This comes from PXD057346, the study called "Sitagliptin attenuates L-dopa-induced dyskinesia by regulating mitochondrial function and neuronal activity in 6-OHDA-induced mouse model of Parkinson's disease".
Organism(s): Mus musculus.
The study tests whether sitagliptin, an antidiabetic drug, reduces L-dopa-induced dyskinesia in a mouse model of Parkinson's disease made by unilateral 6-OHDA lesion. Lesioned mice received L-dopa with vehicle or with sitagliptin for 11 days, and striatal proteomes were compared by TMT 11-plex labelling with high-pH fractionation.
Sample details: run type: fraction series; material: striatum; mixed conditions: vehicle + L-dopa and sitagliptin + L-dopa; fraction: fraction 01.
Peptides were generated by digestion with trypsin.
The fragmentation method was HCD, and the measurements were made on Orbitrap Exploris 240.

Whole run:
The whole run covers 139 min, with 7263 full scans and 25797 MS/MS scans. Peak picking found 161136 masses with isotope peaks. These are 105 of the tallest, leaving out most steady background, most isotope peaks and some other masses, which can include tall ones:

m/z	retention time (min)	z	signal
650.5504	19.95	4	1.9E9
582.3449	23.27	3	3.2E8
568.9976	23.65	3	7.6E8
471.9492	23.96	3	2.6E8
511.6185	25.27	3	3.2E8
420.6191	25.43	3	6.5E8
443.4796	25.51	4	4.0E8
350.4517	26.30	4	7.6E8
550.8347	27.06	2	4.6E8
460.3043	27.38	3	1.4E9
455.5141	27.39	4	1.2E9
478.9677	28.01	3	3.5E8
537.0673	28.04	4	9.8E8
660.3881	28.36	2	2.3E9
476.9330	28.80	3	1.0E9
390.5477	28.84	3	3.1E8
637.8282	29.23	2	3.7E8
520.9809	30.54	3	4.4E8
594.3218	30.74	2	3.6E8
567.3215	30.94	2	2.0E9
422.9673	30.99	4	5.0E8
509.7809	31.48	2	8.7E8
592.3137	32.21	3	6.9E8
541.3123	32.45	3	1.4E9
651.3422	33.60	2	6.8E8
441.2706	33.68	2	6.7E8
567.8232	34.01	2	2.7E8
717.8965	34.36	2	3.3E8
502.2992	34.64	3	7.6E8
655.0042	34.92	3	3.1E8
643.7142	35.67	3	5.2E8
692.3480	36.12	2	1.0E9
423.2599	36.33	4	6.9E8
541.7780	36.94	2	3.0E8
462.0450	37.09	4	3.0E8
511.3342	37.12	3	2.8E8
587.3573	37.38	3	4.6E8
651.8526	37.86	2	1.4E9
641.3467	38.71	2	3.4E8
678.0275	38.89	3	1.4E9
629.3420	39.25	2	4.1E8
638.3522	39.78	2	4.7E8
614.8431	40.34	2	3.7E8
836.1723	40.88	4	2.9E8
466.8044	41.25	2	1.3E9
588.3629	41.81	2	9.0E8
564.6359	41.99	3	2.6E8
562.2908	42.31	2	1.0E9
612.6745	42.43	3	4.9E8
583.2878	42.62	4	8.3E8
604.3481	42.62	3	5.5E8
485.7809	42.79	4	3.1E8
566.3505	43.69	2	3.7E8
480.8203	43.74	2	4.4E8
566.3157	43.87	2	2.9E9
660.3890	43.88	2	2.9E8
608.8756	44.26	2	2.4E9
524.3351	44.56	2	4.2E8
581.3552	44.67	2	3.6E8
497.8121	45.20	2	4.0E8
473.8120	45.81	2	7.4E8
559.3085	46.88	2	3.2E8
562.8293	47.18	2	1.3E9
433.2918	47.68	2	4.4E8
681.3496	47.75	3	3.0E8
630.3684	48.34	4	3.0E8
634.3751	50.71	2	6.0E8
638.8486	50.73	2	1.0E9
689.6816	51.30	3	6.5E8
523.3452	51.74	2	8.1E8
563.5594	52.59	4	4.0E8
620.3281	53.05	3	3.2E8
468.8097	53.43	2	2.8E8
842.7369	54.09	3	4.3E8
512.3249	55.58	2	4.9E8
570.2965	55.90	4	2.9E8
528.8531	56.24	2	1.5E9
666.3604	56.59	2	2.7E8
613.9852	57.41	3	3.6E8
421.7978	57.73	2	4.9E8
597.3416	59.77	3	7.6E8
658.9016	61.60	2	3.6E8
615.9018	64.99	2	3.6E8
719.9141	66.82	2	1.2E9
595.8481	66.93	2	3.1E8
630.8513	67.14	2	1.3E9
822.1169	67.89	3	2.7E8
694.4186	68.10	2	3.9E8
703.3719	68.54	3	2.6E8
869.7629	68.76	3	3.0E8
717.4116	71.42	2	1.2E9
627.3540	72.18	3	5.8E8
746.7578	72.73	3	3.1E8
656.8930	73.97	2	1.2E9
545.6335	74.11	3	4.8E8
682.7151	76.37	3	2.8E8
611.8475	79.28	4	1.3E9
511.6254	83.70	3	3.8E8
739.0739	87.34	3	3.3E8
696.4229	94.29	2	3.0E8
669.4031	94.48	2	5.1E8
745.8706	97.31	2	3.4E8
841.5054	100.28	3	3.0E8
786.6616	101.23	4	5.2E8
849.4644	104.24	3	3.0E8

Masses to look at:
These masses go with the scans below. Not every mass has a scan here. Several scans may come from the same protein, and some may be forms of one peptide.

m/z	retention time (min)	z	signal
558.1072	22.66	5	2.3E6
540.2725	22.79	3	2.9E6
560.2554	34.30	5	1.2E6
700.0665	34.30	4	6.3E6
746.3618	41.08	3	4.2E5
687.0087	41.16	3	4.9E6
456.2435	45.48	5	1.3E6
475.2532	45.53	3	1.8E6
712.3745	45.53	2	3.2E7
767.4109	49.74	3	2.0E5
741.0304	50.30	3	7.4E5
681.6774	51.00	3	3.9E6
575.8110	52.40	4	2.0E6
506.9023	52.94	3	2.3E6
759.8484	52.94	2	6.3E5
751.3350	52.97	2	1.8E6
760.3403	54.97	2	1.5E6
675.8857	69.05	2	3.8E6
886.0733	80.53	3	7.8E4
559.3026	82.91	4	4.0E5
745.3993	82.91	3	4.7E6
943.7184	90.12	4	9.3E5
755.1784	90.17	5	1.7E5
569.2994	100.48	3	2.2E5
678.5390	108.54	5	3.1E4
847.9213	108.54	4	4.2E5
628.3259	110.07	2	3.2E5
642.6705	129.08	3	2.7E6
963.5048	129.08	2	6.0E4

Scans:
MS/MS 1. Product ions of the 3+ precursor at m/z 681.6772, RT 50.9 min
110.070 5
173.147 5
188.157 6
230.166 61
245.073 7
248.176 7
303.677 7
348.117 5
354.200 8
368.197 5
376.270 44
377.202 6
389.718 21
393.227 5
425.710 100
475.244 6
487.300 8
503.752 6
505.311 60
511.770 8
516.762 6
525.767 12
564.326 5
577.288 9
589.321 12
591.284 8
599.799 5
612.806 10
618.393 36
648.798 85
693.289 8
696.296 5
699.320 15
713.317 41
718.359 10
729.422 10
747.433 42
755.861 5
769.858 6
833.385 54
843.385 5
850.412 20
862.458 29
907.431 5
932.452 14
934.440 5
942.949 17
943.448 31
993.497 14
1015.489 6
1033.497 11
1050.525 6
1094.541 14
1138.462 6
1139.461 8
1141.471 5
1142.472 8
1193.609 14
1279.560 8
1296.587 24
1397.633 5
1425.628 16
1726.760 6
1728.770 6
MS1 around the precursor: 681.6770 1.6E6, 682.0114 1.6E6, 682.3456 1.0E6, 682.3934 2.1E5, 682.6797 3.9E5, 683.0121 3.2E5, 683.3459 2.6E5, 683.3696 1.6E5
Peak annotations:
ion	m/z
y(1)	376.270
y(2)	505.311
y(3)	618.393
y(4)	747.433
y(5)	862.458
y(6)	993.497
y(7)	1094.541
y(8)	1193.609
b(1)	393.227
b(3)++	303.677
b(4)++	368.197
b(5)	850.412
b(5)++	425.710
b(6)++	475.244
b(7)	1050.525
b(7)++	525.767
b(8)++	591.284
b(9)	1296.587
b(9)++	648.798
b(10)	1425.628
b(10)++	713.317
b(11)++	769.858
y(2)-H2O	487.300
y(4)-H2O	729.422
b(3)-NH3	589.321
b(4)-NH3	718.359
b(5)-NH3	833.385
b(6)-NH3	932.452
b(7)-NH3	1033.497
b(7)-H2O++	516.762
b(9)-NH3	1279.560
a(10)	1397.633
internal ED	245.073
internal TMD	348.117
cleaved tag	230.166
Likeliest peptide: (tmt)-YGREDVTMDEIEK(tmt) [firm]
Source protein: ATP-dependent translocase ABCB1 (Abcb1a, P21447) (or a close relative)

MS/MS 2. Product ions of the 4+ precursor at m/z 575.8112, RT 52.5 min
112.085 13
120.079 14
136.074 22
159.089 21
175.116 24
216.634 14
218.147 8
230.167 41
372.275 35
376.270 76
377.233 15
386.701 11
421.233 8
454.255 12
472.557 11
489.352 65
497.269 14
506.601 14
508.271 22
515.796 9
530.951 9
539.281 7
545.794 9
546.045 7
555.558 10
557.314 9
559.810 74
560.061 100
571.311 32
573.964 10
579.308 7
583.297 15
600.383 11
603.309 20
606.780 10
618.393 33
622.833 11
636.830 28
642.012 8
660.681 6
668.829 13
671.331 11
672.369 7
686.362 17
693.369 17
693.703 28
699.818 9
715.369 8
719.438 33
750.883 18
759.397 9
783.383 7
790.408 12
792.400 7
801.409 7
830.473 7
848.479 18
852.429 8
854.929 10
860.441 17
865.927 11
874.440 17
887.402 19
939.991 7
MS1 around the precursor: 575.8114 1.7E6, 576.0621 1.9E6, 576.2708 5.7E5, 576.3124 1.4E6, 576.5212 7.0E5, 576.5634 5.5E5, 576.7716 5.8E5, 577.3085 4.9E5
Peak annotations:
ion	m/z
y(1)	376.270
y(2)	489.352
y(3)	618.393
y(4)	719.438
y(5)	848.479
y(13)+++	642.012
y(3)-H2O	600.383
y(5)-H2O	830.473
b(6)-NH3++	539.281
b(7)-NH3++	603.309
b(8)-NH3++	668.829
precursor-CH4SO++++	559.810
precursor-H2O++++	571.311
immonium R-NH3	112.085
immonium Y	136.074
cleaved tag	230.167
precursor-CH4SO++++ isotope	560.061
Likeliest peptide: (tmt)-M(ox)IREYRQMVETELK(tmt) [tentative]; (tmt)-MIREYRQM(ox)VETELK(tmt) [speculative]
These differ only in where the modification sits.
Source protein: 14-3-3 protein epsilon (Ywhae, P62259)

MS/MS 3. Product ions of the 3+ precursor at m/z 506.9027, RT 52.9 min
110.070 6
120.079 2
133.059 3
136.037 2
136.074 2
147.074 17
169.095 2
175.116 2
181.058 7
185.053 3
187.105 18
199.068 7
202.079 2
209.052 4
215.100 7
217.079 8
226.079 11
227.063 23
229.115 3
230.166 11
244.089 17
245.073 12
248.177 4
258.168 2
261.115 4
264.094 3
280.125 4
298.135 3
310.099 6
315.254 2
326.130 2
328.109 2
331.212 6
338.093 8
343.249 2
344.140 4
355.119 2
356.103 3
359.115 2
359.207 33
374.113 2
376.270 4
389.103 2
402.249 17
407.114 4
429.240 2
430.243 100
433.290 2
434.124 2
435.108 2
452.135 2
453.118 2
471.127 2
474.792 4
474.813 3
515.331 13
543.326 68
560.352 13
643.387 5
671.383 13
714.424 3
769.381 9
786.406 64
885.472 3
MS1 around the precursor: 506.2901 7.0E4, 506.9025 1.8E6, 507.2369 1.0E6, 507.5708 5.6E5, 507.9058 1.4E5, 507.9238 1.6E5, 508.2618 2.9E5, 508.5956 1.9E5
Peak annotations:
ion	m/z
y(1)	147.074
y(2)	261.115
y(8)+++	326.130
b(1)	359.207
b(2)	430.243
b(3)	543.326
b(4)	671.383
b(5)	786.406
b(6)	885.472
y(2)-NH3	244.089
b(5)-NH3	769.381
a(1)	331.212
a(2)	402.249
a(3)	515.331
a(4)	643.387
internal DV-CO	187.105
internal DV	215.100
internal ED-CO	217.079
internal ED-H2O	227.063
internal VE	229.115
internal ED	245.073
internal DVE	344.140
internal EDE-H2O	356.103
internal DEN	359.115
internal EDE	374.113
cleaved tag	230.166
Likeliest peptide: (tmt)-EALQDVEDENQ [firm]
Source protein: 14-3-3 protein epsilon (Ywhae, P62259)

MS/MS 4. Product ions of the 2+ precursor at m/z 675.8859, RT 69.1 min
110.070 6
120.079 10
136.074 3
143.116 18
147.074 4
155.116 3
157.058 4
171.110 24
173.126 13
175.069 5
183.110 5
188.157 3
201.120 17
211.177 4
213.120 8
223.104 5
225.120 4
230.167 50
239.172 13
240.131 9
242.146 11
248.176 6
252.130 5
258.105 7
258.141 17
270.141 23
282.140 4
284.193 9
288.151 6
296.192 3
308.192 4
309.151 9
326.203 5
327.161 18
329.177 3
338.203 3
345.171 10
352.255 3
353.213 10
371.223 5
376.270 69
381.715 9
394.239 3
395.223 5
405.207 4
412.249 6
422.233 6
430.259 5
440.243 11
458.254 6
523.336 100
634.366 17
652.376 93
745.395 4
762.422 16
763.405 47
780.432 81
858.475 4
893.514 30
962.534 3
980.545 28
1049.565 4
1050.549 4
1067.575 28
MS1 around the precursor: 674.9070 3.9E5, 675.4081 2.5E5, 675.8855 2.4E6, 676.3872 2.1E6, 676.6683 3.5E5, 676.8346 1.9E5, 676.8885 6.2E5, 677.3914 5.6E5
Peak annotations:
ion	m/z
y(1)	376.270
y(2)	523.336
y(3)	652.376
y(4)	780.432
y(5)	893.514
y(6)	980.545
y(7)	1067.575
b(2)	171.110
b(3)	284.193
b(4)	371.223
b(5)	458.254
y(3)-H2O	634.366
y(4)-H2O	762.422
y(4)-NH3	763.405
y(6)-H2O	962.534
y(7)-H2O	1049.565
y(7)-NH3	1050.549
b(4)-H2O	353.213
b(5)-H2O	440.243
a(2)	143.116
a(5)	430.259
internal SS-CO	147.074
internal SS-H2O	157.058
internal IS-CO	173.126
internal SS	175.069
internal IS-H2O	183.110
internal IS	201.120
internal GIS-H2O	240.131
internal LQ	242.146
internal QE	258.105
internal GIS	258.141
internal ISS-H2O	270.141
internal ISS	288.151
internal SLQ	329.177
internal GISS	345.171
immonium F	120.079
cleaved tag	230.167
Likeliest peptide: LGISSLQEFK(tmt) [firm]
Source protein: Isoform 3 of Tumor protein D52 (Tpd52, Q62393-3) (or a close relative)

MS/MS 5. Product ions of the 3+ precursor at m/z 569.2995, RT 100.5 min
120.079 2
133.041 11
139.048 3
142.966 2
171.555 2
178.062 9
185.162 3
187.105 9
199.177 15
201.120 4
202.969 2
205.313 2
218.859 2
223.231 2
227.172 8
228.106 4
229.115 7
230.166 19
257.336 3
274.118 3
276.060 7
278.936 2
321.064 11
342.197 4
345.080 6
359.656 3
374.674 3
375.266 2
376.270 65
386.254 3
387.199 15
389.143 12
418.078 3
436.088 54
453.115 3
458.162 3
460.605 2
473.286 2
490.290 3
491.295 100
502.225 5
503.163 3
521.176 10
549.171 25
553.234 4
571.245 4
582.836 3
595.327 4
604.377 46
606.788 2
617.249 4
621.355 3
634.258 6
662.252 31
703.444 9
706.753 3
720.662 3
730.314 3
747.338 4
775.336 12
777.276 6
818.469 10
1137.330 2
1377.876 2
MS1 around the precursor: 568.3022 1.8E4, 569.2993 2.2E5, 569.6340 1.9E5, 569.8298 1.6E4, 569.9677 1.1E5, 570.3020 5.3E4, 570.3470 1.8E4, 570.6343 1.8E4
Peak annotations:
ion	m/z
y(1)	376.270
y(2)	491.295
y(3)	604.377
y(4)	703.444
y(5)	818.469
b(2)	227.172
b(3)	387.199
b(5)	662.252
b(6)	775.336
y(2)-H2O	473.286
a(2)	199.177
a(5)	634.258
a(6)	747.338
internal DI-CO	201.120
internal DI	229.115
internal IC(cam)	274.118
internal C(cam)D	276.060
internal C(cam)C(cam)	321.064
internal DIL	342.197
internal C(cam)DI	389.143
internal C(cam)C(cam)D	436.088
internal C(cam)DIL	502.225
internal IC(cam)C(cam)D	549.171
immonium C(cam)	133.041
cleaved tag	230.166
Likeliest peptide: LIC(cam)C(cam)DILDVLDK(tmt) [firm]
Source protein: 14-3-3 protein epsilon (Ywhae, P62259)

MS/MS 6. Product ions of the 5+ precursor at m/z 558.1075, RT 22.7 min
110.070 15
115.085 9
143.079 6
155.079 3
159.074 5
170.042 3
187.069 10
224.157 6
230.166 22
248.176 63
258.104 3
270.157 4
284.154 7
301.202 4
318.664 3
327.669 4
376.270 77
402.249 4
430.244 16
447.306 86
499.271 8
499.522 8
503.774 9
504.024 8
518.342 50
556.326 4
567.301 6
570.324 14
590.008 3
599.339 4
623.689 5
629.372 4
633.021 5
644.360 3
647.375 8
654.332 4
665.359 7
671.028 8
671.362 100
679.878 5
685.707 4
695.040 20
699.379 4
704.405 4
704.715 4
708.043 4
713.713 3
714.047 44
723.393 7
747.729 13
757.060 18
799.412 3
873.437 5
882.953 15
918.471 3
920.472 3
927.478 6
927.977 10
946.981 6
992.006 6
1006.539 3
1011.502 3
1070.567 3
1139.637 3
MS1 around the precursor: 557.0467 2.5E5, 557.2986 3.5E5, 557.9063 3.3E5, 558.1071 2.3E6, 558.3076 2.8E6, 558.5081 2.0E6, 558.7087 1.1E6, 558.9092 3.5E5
Peak annotations:
ion	m/z
y(1)	376.270
b(2)	430.244
b(4)	654.332
b(4)++	327.669
b(6)	1139.637
b(6)++	570.324
b(4)-H2O++	318.664
a(2)	402.249
immonium H	110.070
cleaved tag	230.166
Likeliest peptide: (tmt)-EASHK(tmt)QIM(ox)ENAEINNIIK(tmt) with an M+1 precursor [tentative]
Source protein: DNA topoisomerase 2-beta (Top2b, Q64511) (or a close relative), if the peptide is right

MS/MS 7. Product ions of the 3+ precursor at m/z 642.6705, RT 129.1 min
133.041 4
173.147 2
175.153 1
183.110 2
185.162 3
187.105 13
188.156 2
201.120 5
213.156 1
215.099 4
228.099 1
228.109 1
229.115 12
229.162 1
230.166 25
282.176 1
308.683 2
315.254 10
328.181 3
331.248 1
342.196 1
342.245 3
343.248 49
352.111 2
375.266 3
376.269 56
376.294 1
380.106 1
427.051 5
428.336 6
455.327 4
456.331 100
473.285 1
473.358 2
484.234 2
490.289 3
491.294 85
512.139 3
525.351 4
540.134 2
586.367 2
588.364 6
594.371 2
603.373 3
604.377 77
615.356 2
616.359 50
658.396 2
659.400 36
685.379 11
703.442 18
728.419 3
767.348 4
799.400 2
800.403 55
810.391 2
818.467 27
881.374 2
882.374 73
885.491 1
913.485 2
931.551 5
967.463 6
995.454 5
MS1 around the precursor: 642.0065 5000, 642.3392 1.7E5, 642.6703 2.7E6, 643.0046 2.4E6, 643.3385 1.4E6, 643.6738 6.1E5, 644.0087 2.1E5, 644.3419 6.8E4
Against scan 5, this peptide measures about 220.11 Da heavier. The peaks in common include that scan's y(1), y(2), y(3), y(4) and y(5). Shifted by that mass: scan 5's b(5) to 882.374, b(6) to 995.454.
Peak annotations:
ion	m/z
y(1)	376.269
y(2)	491.294
y(3)	604.377
y(4)	703.442
y(5)	818.467
y(6)	931.551
b(1)	343.248
b(2)	456.331
b(3)	616.359
b(4)	767.348
b(5)	882.374
b(6)	995.454
y(2)-H2O	473.285
y(3)-H2O	586.367
a(1)	315.254
a(2)	428.336
a(3)	588.364
a(6)	967.463
internal VL-CO	185.162
internal DV-CO	187.105
internal DI-CO	201.120
internal VL	213.156
internal DV	215.099
internal DI	229.115
internal LDV	328.181
internal DIL	342.196
internal C(triox)DI	380.106
internal C(cam)C(triox)D	427.051
internal IC(cam)C(triox)D	540.134
immonium C(cam)	133.041
cleaved tag	230.166
Likeliest peptide: (tmt)-LIC(cam)C(triox)DILDVLDK(tmt) [good]
Source protein: 14-3-3 protein epsilon (Ywhae, P62259)

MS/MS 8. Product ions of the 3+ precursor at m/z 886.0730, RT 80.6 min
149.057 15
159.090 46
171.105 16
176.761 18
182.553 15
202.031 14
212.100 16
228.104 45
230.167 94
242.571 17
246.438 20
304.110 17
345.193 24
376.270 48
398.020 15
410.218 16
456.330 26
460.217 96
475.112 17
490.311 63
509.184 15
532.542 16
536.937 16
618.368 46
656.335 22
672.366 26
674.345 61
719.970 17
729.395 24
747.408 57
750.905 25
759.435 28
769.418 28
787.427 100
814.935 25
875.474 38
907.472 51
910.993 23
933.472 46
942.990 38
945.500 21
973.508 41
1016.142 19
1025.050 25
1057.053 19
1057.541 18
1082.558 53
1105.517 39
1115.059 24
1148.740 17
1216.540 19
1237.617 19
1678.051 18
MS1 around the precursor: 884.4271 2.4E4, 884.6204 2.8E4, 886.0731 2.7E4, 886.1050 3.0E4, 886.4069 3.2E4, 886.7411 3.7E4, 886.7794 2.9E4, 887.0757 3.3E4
Peak annotations:
ion	m/z
y(1)	376.270
y(2)	490.311
y(3)	618.368
y(4)	747.408
y(6)	933.472
y(8)	1105.517
b(1)	345.193
b(2)	460.217
b(4)	674.345
b(5)	787.427
b(6)	973.508
y(4)-H2O	729.395
y(9)-NH3	1216.540
b(4)-H2O	656.335
b(5)-H2O	769.418
a(5)	759.435
internal TSD	304.110
immonium W	159.090
cleaved tag	230.167
Likeliest peptide: (tmt)-DN(deam)LTLWTSDM(ox)QGDGEEQNK(tmt) [firm]
Source protein: 14-3-3 protein epsilon (Ywhae, P62259)

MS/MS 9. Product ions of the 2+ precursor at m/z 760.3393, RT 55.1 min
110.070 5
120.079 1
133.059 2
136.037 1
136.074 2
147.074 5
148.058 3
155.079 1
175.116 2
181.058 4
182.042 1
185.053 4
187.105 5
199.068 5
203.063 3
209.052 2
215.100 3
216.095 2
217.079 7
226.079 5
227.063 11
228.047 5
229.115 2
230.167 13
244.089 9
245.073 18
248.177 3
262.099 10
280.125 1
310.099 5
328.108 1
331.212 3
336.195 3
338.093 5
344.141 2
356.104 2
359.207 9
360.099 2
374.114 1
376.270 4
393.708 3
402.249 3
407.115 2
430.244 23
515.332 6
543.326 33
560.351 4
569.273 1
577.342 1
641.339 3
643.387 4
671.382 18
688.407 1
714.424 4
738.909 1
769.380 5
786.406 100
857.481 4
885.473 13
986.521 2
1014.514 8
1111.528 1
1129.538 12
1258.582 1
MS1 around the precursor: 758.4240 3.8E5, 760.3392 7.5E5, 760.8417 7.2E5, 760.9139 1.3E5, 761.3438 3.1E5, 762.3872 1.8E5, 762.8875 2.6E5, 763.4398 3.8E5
Relative to scan 3, this peptide measures about 0.98 Da heavier. Recurring here: that scan's b(1), b(2), b(3), b(4), b(5), b(6) and y(1). Moved by the same mass: scan 3's y(2) to 262.099.
Peak annotations:
ion	m/z
y(1)	147.074
y(2)	262.099
b(1)	359.207
b(2)	430.244
b(3)	543.326
b(4)	671.382
b(5)	786.406
b(6)	885.473
b(7)	1014.514
b(8)	1129.538
b(9)	1258.582
y(2)-H2O	244.089
y(2)-NH3	245.073
y(3)-NH3	374.114
b(5)-NH3	769.380
b(8)-H2O	1111.528
a(1)	331.212
a(2)	402.249
a(3)	515.332
a(4)	643.387
a(6)	857.481
a(7)	986.521
internal DV-CO	187.105
internal DV	215.100
internal VE	229.115
internal DVE	344.141
internal DEN(deam)	360.099
cleaved tag	230.167
Likeliest peptide: (tmt)-EALQDVEDEN(deam)Q [fair]; (tmt)-EALQDVEDENQ(deam) [speculative]
These differ only in where the modification sits.
Source protein: 14-3-3 protein epsilon (Ywhae, P62259)

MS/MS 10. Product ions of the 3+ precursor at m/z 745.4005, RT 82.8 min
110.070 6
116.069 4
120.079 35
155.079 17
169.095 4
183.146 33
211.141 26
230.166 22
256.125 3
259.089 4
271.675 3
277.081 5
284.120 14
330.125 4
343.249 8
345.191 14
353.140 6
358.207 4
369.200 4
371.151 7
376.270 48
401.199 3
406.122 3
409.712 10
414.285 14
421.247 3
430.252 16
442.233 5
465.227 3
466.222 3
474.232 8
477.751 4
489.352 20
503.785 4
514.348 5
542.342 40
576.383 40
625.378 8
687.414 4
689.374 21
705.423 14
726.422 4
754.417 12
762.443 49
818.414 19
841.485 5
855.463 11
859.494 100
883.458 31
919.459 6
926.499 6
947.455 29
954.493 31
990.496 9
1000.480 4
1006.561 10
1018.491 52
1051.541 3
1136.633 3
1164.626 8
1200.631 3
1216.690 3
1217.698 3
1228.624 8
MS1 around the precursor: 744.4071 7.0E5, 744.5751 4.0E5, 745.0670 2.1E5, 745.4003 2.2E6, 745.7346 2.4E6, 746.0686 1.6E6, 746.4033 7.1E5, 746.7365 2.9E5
Peak annotations:
ion	m/z
y(1)	376.270
y(2)	489.352
y(3)	576.383
y(4)	705.423
y(5)	762.443
y(6)	859.494
y(6)++	430.252
y(7)	1006.561
y(7)++	503.785
y(9)	1216.690
b(1)	343.249
b(2)	414.285
b(3)	542.342
b(4)	689.374
b(5)	818.414
b(6)	947.455
b(7)	1018.491
b(9)	1228.624
y(4)-H2O	687.414
y(6)-H2O	841.485
y(6)-H2O++	421.247
b(4)-CH4SO	625.378
b(5)-CH4SO	754.417
b(6)-CH4SO	883.458
b(7)-CH4SO	954.493
b(7)-H2O	1000.480
b(8)-CH4SO	1051.541
b(9)-CH4SO	1164.626
a(3)	514.348
a(6)	919.459
a(7)	990.496
a(9)	1200.631
internal PG	155.079
internal AP	169.095
internal PL-CO	183.146
internal PL	211.141
internal EE	259.089
internal M(ox)E	277.081
internal PGE	284.120
internal EEA	330.125
internal PLF	358.207
internal PGES	371.151
internal M(ox)EE	406.122
immonium F	120.079
cleaved tag	230.166
y(9) isotope	1217.698
Likeliest peptide: (tmt)-LAQM(ox)EEAPLFPGESIK(tmt) [firm]
Source protein: Phosphatidylinositol-3-phosphate phosphatase MTMR1 (Mtmr1, Q9Z2C4)

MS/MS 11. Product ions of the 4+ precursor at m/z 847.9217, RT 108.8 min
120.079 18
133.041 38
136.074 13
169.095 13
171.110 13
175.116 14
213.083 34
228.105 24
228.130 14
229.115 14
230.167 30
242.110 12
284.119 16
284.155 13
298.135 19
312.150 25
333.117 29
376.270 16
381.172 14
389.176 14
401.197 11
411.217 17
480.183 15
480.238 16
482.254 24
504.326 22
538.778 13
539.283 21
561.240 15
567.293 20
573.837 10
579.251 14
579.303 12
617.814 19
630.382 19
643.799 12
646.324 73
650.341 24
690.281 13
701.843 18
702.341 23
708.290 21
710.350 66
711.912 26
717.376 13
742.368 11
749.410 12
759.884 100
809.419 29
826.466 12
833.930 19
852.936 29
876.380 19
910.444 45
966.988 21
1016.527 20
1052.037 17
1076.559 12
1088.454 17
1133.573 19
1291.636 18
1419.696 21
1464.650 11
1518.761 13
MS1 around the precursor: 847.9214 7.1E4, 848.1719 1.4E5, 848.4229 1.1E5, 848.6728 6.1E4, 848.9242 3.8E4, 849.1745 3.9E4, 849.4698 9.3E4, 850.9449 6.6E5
Peak annotations:
ion	m/z
y(1)	175.116
y(7)	1076.559
y(7)++	538.778
y(8)	1133.573
y(8)++	567.293
y(9)++	617.814
y(10)	1291.636
y(10)++	646.324
y(11)	1419.696
y(11)++	710.350
y(12)	1518.761
y(12)++	759.884
y(13)++	809.419
y(14)++	852.936
y(15)++	910.444
y(16)++	966.988
y(17)++	1016.527
y(18)++	1052.037
b(3)	333.117
b(4)	480.183
b(5)	579.251
b(6)	708.290
b(8)	876.380
b(10)	1088.454
y(11)-NH3++	701.843
b(5)-H2O	561.240
b(6)-H2O	690.281
internal PA	169.095
internal VA	171.110
internal PD	213.083
internal VQ	228.130
internal VE	229.115
internal APD	284.119
internal EPA	298.135
internal PDV	312.150
internal PAPD	381.172
internal DSVV	401.197
internal PDVV	411.217
internal PAPDV	480.238
internal PDVVA	482.254
internal PAPDVV	579.303
immonium F	120.079
immonium C(cam)	133.041
cleaved tag	230.167
y(11)-NH3++ isotope	702.341
Likeliest peptide: TAC(cam)FVEPAPDVVAVLDSVVQGTGPAC(cam)ESK(tmt)R [firm]
Source protein: Plexin-D1 (Plxnd1, Q3UH93)

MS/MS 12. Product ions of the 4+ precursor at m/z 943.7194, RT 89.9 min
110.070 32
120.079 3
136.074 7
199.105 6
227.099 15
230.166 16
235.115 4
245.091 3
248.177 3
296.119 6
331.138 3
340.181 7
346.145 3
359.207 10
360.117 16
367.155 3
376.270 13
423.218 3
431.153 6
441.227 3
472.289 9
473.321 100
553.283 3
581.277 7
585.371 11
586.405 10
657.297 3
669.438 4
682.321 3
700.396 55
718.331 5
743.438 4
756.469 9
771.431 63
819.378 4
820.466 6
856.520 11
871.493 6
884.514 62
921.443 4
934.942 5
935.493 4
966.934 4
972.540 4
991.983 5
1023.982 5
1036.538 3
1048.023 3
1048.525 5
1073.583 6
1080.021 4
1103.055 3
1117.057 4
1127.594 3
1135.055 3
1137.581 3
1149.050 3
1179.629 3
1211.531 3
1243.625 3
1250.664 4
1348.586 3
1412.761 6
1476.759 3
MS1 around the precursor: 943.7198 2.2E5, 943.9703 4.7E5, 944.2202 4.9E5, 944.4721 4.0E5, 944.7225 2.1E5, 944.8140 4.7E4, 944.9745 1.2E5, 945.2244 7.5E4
Peak annotations:
ion	m/z
y(1)	376.270
y(2)	473.321
y(3)	586.405
y(5)	820.466
y(6)	935.493
y(7)	1036.538
y(8)	1137.581
y(9)	1250.664
y(11)	1476.759
b(1)	359.207
b(2)	472.289
b(3)	585.371
b(4)	700.396
b(5)	771.431
b(6)	884.514
b(9)	1243.625
b(15)++	966.934
b(17)++	1080.021
y(4)-CH4SO	669.438
y(5)-CH4SO	756.469
y(6)-CH4SO	871.493
y(7)-CH4SO	972.540
y(8)-CH4SO	1073.583
y(11)-CH4SO	1412.761
b(9)-CH4SO	1179.629
a(5)	743.438
a(6)	856.520
internal PE-CO	199.105
internal PE	227.099
internal HP	235.115
internal PM(ox)	245.091
internal GC(cam)I	331.138
internal PEL	340.181
internal PM(ox)D	360.117
internal PM(ox)DA	431.153
internal PELT	441.227
internal PELTTD	657.297
immonium H	110.070
immonium Y	136.074
cleaved tag	230.166
Likeliest peptide: (tmt)-ELLDALPM(ox)DAYTHGC(cam)ILHPELTTDSM(ox)IPK(tmt) [firm]
Source protein: Ganglioside-induced differentiation-associated protein 1-like 1 (Gdap1l1, Q8VE33)

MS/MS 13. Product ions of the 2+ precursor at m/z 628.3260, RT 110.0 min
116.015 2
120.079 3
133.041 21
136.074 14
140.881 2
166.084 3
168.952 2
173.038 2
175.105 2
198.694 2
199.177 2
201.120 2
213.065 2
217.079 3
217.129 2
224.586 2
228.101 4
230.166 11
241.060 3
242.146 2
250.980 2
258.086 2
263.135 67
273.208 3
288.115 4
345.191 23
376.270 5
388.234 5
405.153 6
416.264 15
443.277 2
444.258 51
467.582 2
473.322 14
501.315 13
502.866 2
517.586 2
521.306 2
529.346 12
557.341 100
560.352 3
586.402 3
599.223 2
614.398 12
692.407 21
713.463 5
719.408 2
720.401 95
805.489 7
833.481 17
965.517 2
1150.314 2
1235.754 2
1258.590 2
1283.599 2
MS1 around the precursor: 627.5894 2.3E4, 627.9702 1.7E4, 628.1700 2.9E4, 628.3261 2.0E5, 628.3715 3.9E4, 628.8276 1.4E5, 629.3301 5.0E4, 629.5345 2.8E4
Peak annotations:
ion	m/z
y(1)	166.084
y(2)	263.135
b(1)	345.191
b(2)	444.258
b(3)	557.341
b(4)	720.401
b(5)	833.481
y(3)-H2O	405.153
a(2)	416.264
a(3)	529.346
a(4)	692.407
a(5)	805.489
internal C(cam)P	258.086
immonium F	120.079
immonium C(cam)	133.041
immonium Y	136.074
cleaved tag	230.166
Likeliest peptide: (tmt)-DVIYIC(cam)PF [firm]
Source protein: Phosphatidylinositol-3-phosphate phosphatase MTMR1 (Mtmr1, Q9Z2C4)

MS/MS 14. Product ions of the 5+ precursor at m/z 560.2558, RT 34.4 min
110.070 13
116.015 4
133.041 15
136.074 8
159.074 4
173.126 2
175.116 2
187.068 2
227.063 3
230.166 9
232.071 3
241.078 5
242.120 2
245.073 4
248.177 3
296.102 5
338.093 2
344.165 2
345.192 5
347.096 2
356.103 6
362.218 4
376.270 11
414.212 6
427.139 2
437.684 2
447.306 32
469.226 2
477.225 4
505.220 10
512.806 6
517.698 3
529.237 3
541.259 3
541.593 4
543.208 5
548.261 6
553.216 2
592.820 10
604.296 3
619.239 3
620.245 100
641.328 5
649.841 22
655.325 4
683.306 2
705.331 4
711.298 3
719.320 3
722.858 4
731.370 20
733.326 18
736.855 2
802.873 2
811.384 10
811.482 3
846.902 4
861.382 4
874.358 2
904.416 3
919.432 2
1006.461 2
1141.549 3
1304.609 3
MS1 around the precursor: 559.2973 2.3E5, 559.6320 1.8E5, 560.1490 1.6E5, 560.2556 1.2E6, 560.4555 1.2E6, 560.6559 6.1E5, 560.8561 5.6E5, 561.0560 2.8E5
Peak annotations:
ion	m/z
y(1)	376.270
y(2)	447.306
y(6)	811.482
y(8)++	512.806
y(9)++	592.820
y(10)++	649.841
y(11)++	731.370
y(12)++	811.384
y(12)+++	541.259
y(13)++	846.902
y(14)++	904.416
b(1)	345.192
b(2)	505.220
b(3)	620.245
b(4)	733.326
b(5)	861.382
y(10)-NH3++	641.328
y(11)-NH3++	722.858
y(12)-NH3++	802.873
a(2)	477.225
a(4)	705.331
internal DA-CO	159.074
internal DA	187.068
internal ED-H2O	227.063
internal AC(cam)	232.071
internal ED	245.073
internal DAC(cam)	347.096
immonium H	110.070
immonium C(cam)	133.041
immonium Y	136.074
cleaved tag	230.166
y(12)+++ isotope	541.593
Likeliest peptide: (tmt)-DC(cam)DLQEDAC(cam)YNC(cam)GRGGHIAK(tmt) [firm]
Source protein: Isoform 2 of CCHC-type zinc finger nucleic acid binding protein (Cnbp, P53996-2) (or a close relative)

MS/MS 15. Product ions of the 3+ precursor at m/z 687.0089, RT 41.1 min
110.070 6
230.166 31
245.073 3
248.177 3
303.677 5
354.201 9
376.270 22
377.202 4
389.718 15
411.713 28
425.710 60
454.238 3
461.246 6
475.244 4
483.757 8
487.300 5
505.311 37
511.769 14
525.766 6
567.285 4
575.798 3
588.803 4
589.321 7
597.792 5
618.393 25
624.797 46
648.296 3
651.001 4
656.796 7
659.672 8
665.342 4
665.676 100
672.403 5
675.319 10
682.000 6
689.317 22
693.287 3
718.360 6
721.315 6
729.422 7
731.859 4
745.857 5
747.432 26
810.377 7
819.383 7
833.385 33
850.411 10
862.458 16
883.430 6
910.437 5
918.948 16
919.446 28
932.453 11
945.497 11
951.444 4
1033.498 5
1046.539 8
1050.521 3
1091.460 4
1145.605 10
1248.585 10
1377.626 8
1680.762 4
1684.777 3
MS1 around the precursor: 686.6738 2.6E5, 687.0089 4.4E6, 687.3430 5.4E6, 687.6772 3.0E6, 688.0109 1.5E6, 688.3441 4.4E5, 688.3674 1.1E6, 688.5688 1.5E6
Compared with scan 1, the neutral mass is about 16.00 Da heavier. Recurring here: that scan's b(6)++, b(7), b(7)++, y(1), y(2), y(3), y(4) and y(5). Shifted by that mass, divided by the ion's charge: that scan's b(9)++ to 656.796, b(10)++ to 721.315.
Peak annotations:
ion	m/z
y(1)	376.270
y(2)	505.311
y(3)	618.393
y(4)	747.432
y(5)	862.458
b(3)++	303.677
b(5)	850.411
b(5)++	425.710
b(6)++	475.244
b(7)	1050.521
b(7)++	525.766
b(9)++	656.796
b(10)++	721.315
y(2)-H2O	487.300
y(4)-H2O	729.422
y(6)-CH4SO	945.497
y(7)-CH4SO	1046.539
y(8)-CH4SO	1145.605
b(3)-NH3	589.321
b(4)-NH3	718.360
b(5)-NH3	833.385
b(6)-NH3	932.453
b(7)-NH3	1033.498
b(9)-CH4SO	1248.585
b(10)-CH4SO	1377.626
precursor-CH4SO+++	665.676
cleaved tag	230.166
Likeliest peptide: (tmt)-YGREDVTM(ox)DEIEK(tmt) [firm]
Source protein: ATP-dependent translocase ABCB1 (Abcb1a, P21447) (or a close relative)

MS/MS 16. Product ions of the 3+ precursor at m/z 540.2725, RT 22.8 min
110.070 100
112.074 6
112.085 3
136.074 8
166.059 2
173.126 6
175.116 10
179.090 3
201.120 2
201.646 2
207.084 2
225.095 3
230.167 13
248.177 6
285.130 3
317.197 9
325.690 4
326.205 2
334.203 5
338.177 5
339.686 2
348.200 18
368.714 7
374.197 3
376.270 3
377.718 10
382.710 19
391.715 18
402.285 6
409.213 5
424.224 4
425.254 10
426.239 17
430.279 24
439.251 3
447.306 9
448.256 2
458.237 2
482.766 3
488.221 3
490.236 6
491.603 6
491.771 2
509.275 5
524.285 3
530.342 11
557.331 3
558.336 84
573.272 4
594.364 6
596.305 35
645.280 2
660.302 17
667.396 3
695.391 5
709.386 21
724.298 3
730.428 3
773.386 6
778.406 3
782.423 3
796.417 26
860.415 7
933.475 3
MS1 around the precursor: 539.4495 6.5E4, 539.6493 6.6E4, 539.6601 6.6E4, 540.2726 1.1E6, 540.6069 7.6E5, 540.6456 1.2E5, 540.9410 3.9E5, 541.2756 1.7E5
Peak annotations:
ion	m/z
y(1)	175.116
y(4)	490.236
y(6)	724.298
b(1)	317.197
b(2)	430.279
b(3)	558.336
b(4)	695.391
b(4)++	348.200
b(5)	782.423
b(5)++	391.715
b(6)++	448.256
b(7)++	491.771
y(4)-CH4SO	426.239
y(5)-CH4SO	573.272
y(6)-CH4SO	660.302
y(7)-CH4SO	773.386
y(8)-CH4SO	860.415
b(4)-NH3++	339.686
b(5)-H2O++	382.710
b(6)-H2O++	439.251
b(7)-H2O++	482.766
a(2)	402.285
a(3)	530.342
a(4)	667.396
internal SI-CO	173.126
internal SI	201.120
internal HS-H2O	207.084
internal HS	225.095
internal HSI	338.177
immonium H	110.070
immonium R-NH3	112.085
cleaved tag	230.167
Likeliest peptide: (tmt)-SIQHSISM(ox)PAM(ox)R [firm]
Source protein: Isoform 3 of Tumor protein D52 (Tpd52, Q62393-3) (or a close relative)

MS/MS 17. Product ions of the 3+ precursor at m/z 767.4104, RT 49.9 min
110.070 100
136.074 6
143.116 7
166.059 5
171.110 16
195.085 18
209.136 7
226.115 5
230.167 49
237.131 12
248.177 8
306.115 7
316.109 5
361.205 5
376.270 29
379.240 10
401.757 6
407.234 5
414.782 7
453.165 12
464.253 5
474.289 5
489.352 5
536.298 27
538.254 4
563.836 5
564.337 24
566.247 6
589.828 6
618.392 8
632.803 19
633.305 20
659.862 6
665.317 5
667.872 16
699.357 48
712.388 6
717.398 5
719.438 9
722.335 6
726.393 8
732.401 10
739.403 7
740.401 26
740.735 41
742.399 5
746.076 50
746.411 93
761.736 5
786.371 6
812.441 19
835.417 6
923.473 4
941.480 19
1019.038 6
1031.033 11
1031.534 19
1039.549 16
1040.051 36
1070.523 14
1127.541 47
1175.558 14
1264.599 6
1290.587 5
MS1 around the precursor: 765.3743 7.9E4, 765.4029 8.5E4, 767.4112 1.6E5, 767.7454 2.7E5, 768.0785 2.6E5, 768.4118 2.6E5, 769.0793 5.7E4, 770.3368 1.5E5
Peak annotations:
ion	m/z
y(1)	376.270
y(2)	489.352
y(3)	618.392
y(4)	719.438
b(1)	361.205
b(2)	474.289
b(4)-NH3	742.399
precursor-CH4SO+++	746.076
precursor-NH3+++	761.736
immonium Y	136.074
cleaved tag	230.167
precursor-CH4SO+++ isotope	746.411
Likeliest peptide: (tmt)-MIREYRQM(ox)VETELK(tmt) [good]
Source protein: 14-3-3 protein epsilon (Ywhae, P62259)

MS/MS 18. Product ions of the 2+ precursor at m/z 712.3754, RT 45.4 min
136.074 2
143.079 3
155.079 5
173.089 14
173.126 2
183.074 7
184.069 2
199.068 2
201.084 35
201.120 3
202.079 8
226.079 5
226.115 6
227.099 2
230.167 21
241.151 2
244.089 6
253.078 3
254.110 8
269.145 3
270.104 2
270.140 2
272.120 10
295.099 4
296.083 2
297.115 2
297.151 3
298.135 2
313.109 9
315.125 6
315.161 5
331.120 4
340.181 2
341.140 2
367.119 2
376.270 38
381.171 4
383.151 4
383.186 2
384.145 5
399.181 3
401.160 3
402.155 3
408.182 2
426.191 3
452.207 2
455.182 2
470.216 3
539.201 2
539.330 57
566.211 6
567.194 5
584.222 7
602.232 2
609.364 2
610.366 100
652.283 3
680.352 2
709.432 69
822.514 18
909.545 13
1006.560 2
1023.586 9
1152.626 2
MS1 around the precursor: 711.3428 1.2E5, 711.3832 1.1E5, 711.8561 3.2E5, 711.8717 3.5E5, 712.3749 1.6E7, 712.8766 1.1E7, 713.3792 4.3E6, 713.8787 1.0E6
Peak annotations:
ion	m/z
y(1)	376.270
y(2)	539.330
y(3)	610.366
y(4)	709.432
y(5)	822.514
y(6)	909.545
y(7)	1023.586
y(8)	1152.626
b(2)	201.084
b(3)	272.120
b(4)	401.160
b(6)	602.232
y(7)-NH3	1006.560
b(2)-H2O	183.074
b(3)-H2O	254.110
b(4)-H2O	383.151
b(6)-H2O	584.222
a(2)	173.089
internal AA	143.079
internal SL-CO	173.126
internal NS-H2O	184.069
internal SL	201.120
internal NS	202.079
internal EN-H2O	226.079
internal EN	244.089
internal AEN-H2O	297.115
internal NSL-H2O	297.151
internal ENS-H2O	313.109
internal AEN	315.125
internal NSL	315.161
internal ENS	331.120
internal AENS	402.155
immonium Y	136.074
cleaved tag	230.167
Likeliest peptide: EAAENSLVAYK(tmt) [firm]
Source protein: 14-3-3 protein epsilon (Ywhae, P62259)

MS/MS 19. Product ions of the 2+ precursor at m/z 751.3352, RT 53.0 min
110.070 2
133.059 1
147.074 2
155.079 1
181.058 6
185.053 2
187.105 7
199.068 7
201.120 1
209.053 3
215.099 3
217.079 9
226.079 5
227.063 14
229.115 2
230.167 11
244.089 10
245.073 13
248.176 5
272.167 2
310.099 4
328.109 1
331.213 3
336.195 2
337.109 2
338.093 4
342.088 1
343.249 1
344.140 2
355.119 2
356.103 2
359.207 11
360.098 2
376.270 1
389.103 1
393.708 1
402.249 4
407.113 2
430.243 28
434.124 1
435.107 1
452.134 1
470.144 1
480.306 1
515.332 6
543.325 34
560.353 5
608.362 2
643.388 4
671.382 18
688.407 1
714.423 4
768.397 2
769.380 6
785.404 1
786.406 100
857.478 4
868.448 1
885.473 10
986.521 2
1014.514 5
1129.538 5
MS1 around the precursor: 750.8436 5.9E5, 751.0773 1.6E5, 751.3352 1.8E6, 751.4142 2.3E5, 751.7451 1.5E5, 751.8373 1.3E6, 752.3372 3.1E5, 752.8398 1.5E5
Compared with scan 3, the neutral mass is about 17.03 Da lighter. Recurring here: that scan's b(1), b(2), b(3), b(4), b(5), b(6) and y(1). Shifted by that mass: scan 3's y(2) to 244.089.
Peak annotations:
ion	m/z
y(1)	147.074
y(2)	244.089
b(1)	359.207
b(2)	430.243
b(3)	543.325
b(4)	671.382
b(5)	786.406
b(6)	885.473
b(7)	1014.514
b(8)	1129.538
y(2)-H2O	226.079
y(2)-NH3	227.063
y(3)-H2O	355.119
y(3)-NH3	356.103
y(4)-H2O	470.144
b(5)-H2O	768.397
b(5)-NH3	769.380
b(6)-NH3	868.448
a(1)	331.213
a(2)	402.249
a(3)	515.332
a(4)	643.388
a(6)	857.478
a(7)	986.521
internal DV-CO	187.105
internal VE-CO	201.120
internal DV	215.099
internal ED-CO	217.079
internal VE	229.115
internal ED	245.073
internal DEN(-nh3)	342.088
internal DVE	344.140
cleaved tag	230.167
Likeliest peptide: (tmt)-EALQDVEDEN(-nh3)Q [fair]
Source protein: 14-3-3 protein epsilon (Ywhae, P62259), if the peptide is right

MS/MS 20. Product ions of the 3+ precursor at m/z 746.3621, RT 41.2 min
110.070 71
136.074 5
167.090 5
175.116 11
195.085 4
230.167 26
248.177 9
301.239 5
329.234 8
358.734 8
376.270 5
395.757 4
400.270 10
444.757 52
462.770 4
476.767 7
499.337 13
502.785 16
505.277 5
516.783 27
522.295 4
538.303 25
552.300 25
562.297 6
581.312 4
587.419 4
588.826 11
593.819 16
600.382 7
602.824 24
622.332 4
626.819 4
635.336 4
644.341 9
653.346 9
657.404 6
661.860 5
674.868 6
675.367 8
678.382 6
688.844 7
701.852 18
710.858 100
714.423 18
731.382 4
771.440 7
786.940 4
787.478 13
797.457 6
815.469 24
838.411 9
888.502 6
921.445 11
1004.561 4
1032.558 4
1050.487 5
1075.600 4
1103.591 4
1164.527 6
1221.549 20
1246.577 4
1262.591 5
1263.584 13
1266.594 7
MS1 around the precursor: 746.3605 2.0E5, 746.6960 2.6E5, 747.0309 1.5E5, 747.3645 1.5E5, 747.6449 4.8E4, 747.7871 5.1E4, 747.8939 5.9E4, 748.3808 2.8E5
Peak annotations:
ion	m/z
y(1)	175.116
y(4)	522.295
y(6)	678.382
y(7)	838.411
b(1)	329.234
b(2)	400.270
b(3)	499.337
b(4)	600.382
b(5)	657.404
b(6)	714.423
b(7)	815.469
b(8)++	476.767
b(9)++	505.277
b(10)++	562.297
b(11)++	626.819
y(8)-CH4SO	921.445
y(9)-CH4SO	1050.487
y(10)-CH4SO	1164.527
y(11)-CH4SO	1221.549
b(7)-H2O	797.457
a(1)	301.239
a(7)	787.478
immonium H	110.070
immonium Y	136.074
cleaved tag	230.167
Likeliest peptide: (tmt)-VAVTGGTHGNEM(ox)C(cam)GVYLAR [firm]
Source protein: N-acyl-aromatic-L-amino acid amidohydrolase (carboxylate-forming) (Acy3, Q91XE4)

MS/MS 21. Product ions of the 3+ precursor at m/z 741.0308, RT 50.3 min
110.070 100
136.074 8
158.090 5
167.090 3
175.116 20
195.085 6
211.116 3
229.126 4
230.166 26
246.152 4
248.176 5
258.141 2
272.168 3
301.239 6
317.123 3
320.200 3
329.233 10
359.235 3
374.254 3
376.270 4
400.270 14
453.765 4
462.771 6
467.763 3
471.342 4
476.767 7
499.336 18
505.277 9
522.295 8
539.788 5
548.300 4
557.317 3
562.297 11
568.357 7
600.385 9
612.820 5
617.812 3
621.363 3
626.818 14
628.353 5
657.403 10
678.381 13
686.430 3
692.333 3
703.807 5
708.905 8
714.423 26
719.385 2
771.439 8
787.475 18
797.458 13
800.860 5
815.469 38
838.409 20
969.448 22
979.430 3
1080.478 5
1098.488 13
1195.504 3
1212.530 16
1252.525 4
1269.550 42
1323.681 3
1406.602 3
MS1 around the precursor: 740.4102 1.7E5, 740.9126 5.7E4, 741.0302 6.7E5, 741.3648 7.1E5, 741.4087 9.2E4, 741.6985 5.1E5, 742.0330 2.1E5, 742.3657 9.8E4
Relative to scan 20, this peptide measures about 15.99 Da lighter. Shared peaks include scan 20's b(8)++, b(9)++, b(10)++, b(11)++, y(1), y(4), y(6) and y(7).
Peak annotations:
ion	m/z
y(1)	175.116
y(2)	246.152
y(3)	359.235
y(4)	522.295
y(5)	621.363
y(6)	678.381
y(7)	838.409
y(8)	969.448
y(9)	1098.488
y(10)	1212.530
y(11)	1269.550
y(12)	1406.602
y(12)++	703.807
b(1)	329.233
b(2)	400.270
b(3)	499.336
b(4)	600.385
b(5)	657.403
b(6)	714.423
b(7)	815.469
b(8)++	476.767
b(9)++	505.277
b(10)++	562.297
b(11)++	626.818
b(12)++	692.333
b(14)++	800.860
y(1)-NH3	158.090
y(2)-NH3	229.126
y(9)-H2O	1080.478
y(10)-NH3	1195.504
y(11)-NH3	1252.525
b(7)-H2O	797.458
b(8)-H2O++	467.763
b(11)-H2O++	617.812
a(1)	301.239
a(3)	471.342
a(6)	686.430
a(7)	787.475
internal HG-CO	167.090
internal HG	195.085
internal VTG	258.141
internal C(cam)GV	317.123
immonium H	110.070
immonium Y	136.074
cleaved tag	230.166
Likeliest peptide: (tmt)-VAVTGGTHGNEMC(cam)GVYLAR [firm]
Source protein: N-acyl-aromatic-L-amino acid amidohydrolase (carboxylate-forming) (Acy3, Q91XE4)

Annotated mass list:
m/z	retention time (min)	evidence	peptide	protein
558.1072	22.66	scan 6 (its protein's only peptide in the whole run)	(tmt)-EASHK(tmt)QIM(ox)ENAEINNIIK(tmt) with an M+1 precursor (only a guess)	Top2b (or a close relative), if the peptide is right (rests on one peptide)
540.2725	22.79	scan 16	(tmt)-SIQHSISM(ox)PAM(ox)R	Tpd52 (or a close relative)
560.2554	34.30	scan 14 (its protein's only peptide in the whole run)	(tmt)-DC(cam)DLQEDAC(cam)YNC(cam)GRGGHIAK(tmt)	Cnbp (or a close relative) (rests on one peptide)
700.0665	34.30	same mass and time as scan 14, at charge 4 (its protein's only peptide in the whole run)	(tmt)-DC(cam)DLQEDAC(cam)YNC(cam)GRGGHIAK(tmt)	Cnbp (or a close relative) (rests on one peptide)
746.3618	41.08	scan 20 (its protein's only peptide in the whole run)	(tmt)-VAVTGGTHGNEM(ox)C(cam)GVYLAR	Acy3 (rests on one peptide)
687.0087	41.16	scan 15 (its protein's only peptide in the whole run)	(tmt)-YGREDVTM(ox)DEIEK(tmt)	Abcb1a (or a close relative) (rests on one peptide)
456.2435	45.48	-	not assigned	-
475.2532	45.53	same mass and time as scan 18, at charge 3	EAAENSLVAYK(tmt)	Ywhae
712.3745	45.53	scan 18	EAAENSLVAYK(tmt)	Ywhae
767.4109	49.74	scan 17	(tmt)-MIREYRQM(ox)VETELK(tmt)	Ywhae
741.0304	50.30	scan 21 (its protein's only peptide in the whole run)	(tmt)-VAVTGGTHGNEMC(cam)GVYLAR	Acy3 (rests on one peptide)
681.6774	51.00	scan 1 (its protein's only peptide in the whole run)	(tmt)-YGREDVTMDEIEK(tmt)	Abcb1a (or a close relative) (rests on one peptide)
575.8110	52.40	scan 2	(tmt)-M(ox)IREYRQMVETELK(tmt) (site uncertain)	Ywhae
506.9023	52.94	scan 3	(tmt)-EALQDVEDENQ	Ywhae
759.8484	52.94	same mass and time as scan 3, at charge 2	(tmt)-EALQDVEDENQ	Ywhae
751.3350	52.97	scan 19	(tmt)-EALQDVEDEN(-nh3)Q (uncertain)	Ywhae, if the peptide is right
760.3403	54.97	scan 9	(tmt)-EALQDVEDEN(deam)Q (site uncertain)	Ywhae
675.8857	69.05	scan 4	LGISSLQEFK(tmt)	Tpd52 (or a close relative)
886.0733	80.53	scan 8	(tmt)-DN(deam)LTLWTSDM(ox)QGDGEEQNK(tmt)	Ywhae
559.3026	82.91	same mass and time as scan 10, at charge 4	(tmt)-LAQM(ox)EEAPLFPGESIK(tmt)	Mtmr1
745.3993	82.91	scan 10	(tmt)-LAQM(ox)EEAPLFPGESIK(tmt)	Mtmr1
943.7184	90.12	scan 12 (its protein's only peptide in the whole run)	(tmt)-ELLDALPM(ox)DAYTHGC(cam)ILHPELTTDSM(ox)IPK(tmt)	Gdap1l1 (rests on one peptide)
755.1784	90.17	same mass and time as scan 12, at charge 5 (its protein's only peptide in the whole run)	(tmt)-ELLDALPM(ox)DAYTHGC(cam)ILHPELTTDSM(ox)IPK(tmt)	Gdap1l1 (rests on one peptide)
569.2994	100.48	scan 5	LIC(cam)C(cam)DILDVLDK(tmt)	Ywhae
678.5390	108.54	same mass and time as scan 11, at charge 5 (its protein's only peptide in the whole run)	TAC(cam)FVEPAPDVVAVLDSVVQGTGPAC(cam)ESK(tmt)R	Plxnd1 (rests on one peptide)
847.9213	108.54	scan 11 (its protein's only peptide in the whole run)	TAC(cam)FVEPAPDVVAVLDSVVQGTGPAC(cam)ESK(tmt)R	Plxnd1 (rests on one peptide)
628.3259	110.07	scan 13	(tmt)-DVIYIC(cam)PF	Mtmr1
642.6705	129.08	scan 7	(tmt)-LIC(cam)C(triox)DILDVLDK(tmt)	Ywhae
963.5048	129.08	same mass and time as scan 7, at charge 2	(tmt)-LIC(cam)C(triox)DILDVLDK(tmt)	Ywhae

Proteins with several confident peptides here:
- Scans 2, 3, 5, 7, 8, 9, 17 and 18: 5 peptides of 14-3-3 protein epsilon (Ywhae, P62259). These scans cover residues 81-106, 143-153 and 226-255 of its 255 residues. Scan 19 may belong here too.
- Scans 4 and 16: 2 peptides of Isoform 3 of Tumor protein D52 (Tpd52, Q62393-3). These scans cover residues 71-80 and 132-143 of its 199 residues. Each could also come from a close relative.
- Scans 10 and 13: 2 peptides of Phosphatidylinositol-3-phosphate phosphatase MTMR1 (Mtmr1, Q9Z2C4). These scans cover residues 96-111 and 116-123 of its 669 residues.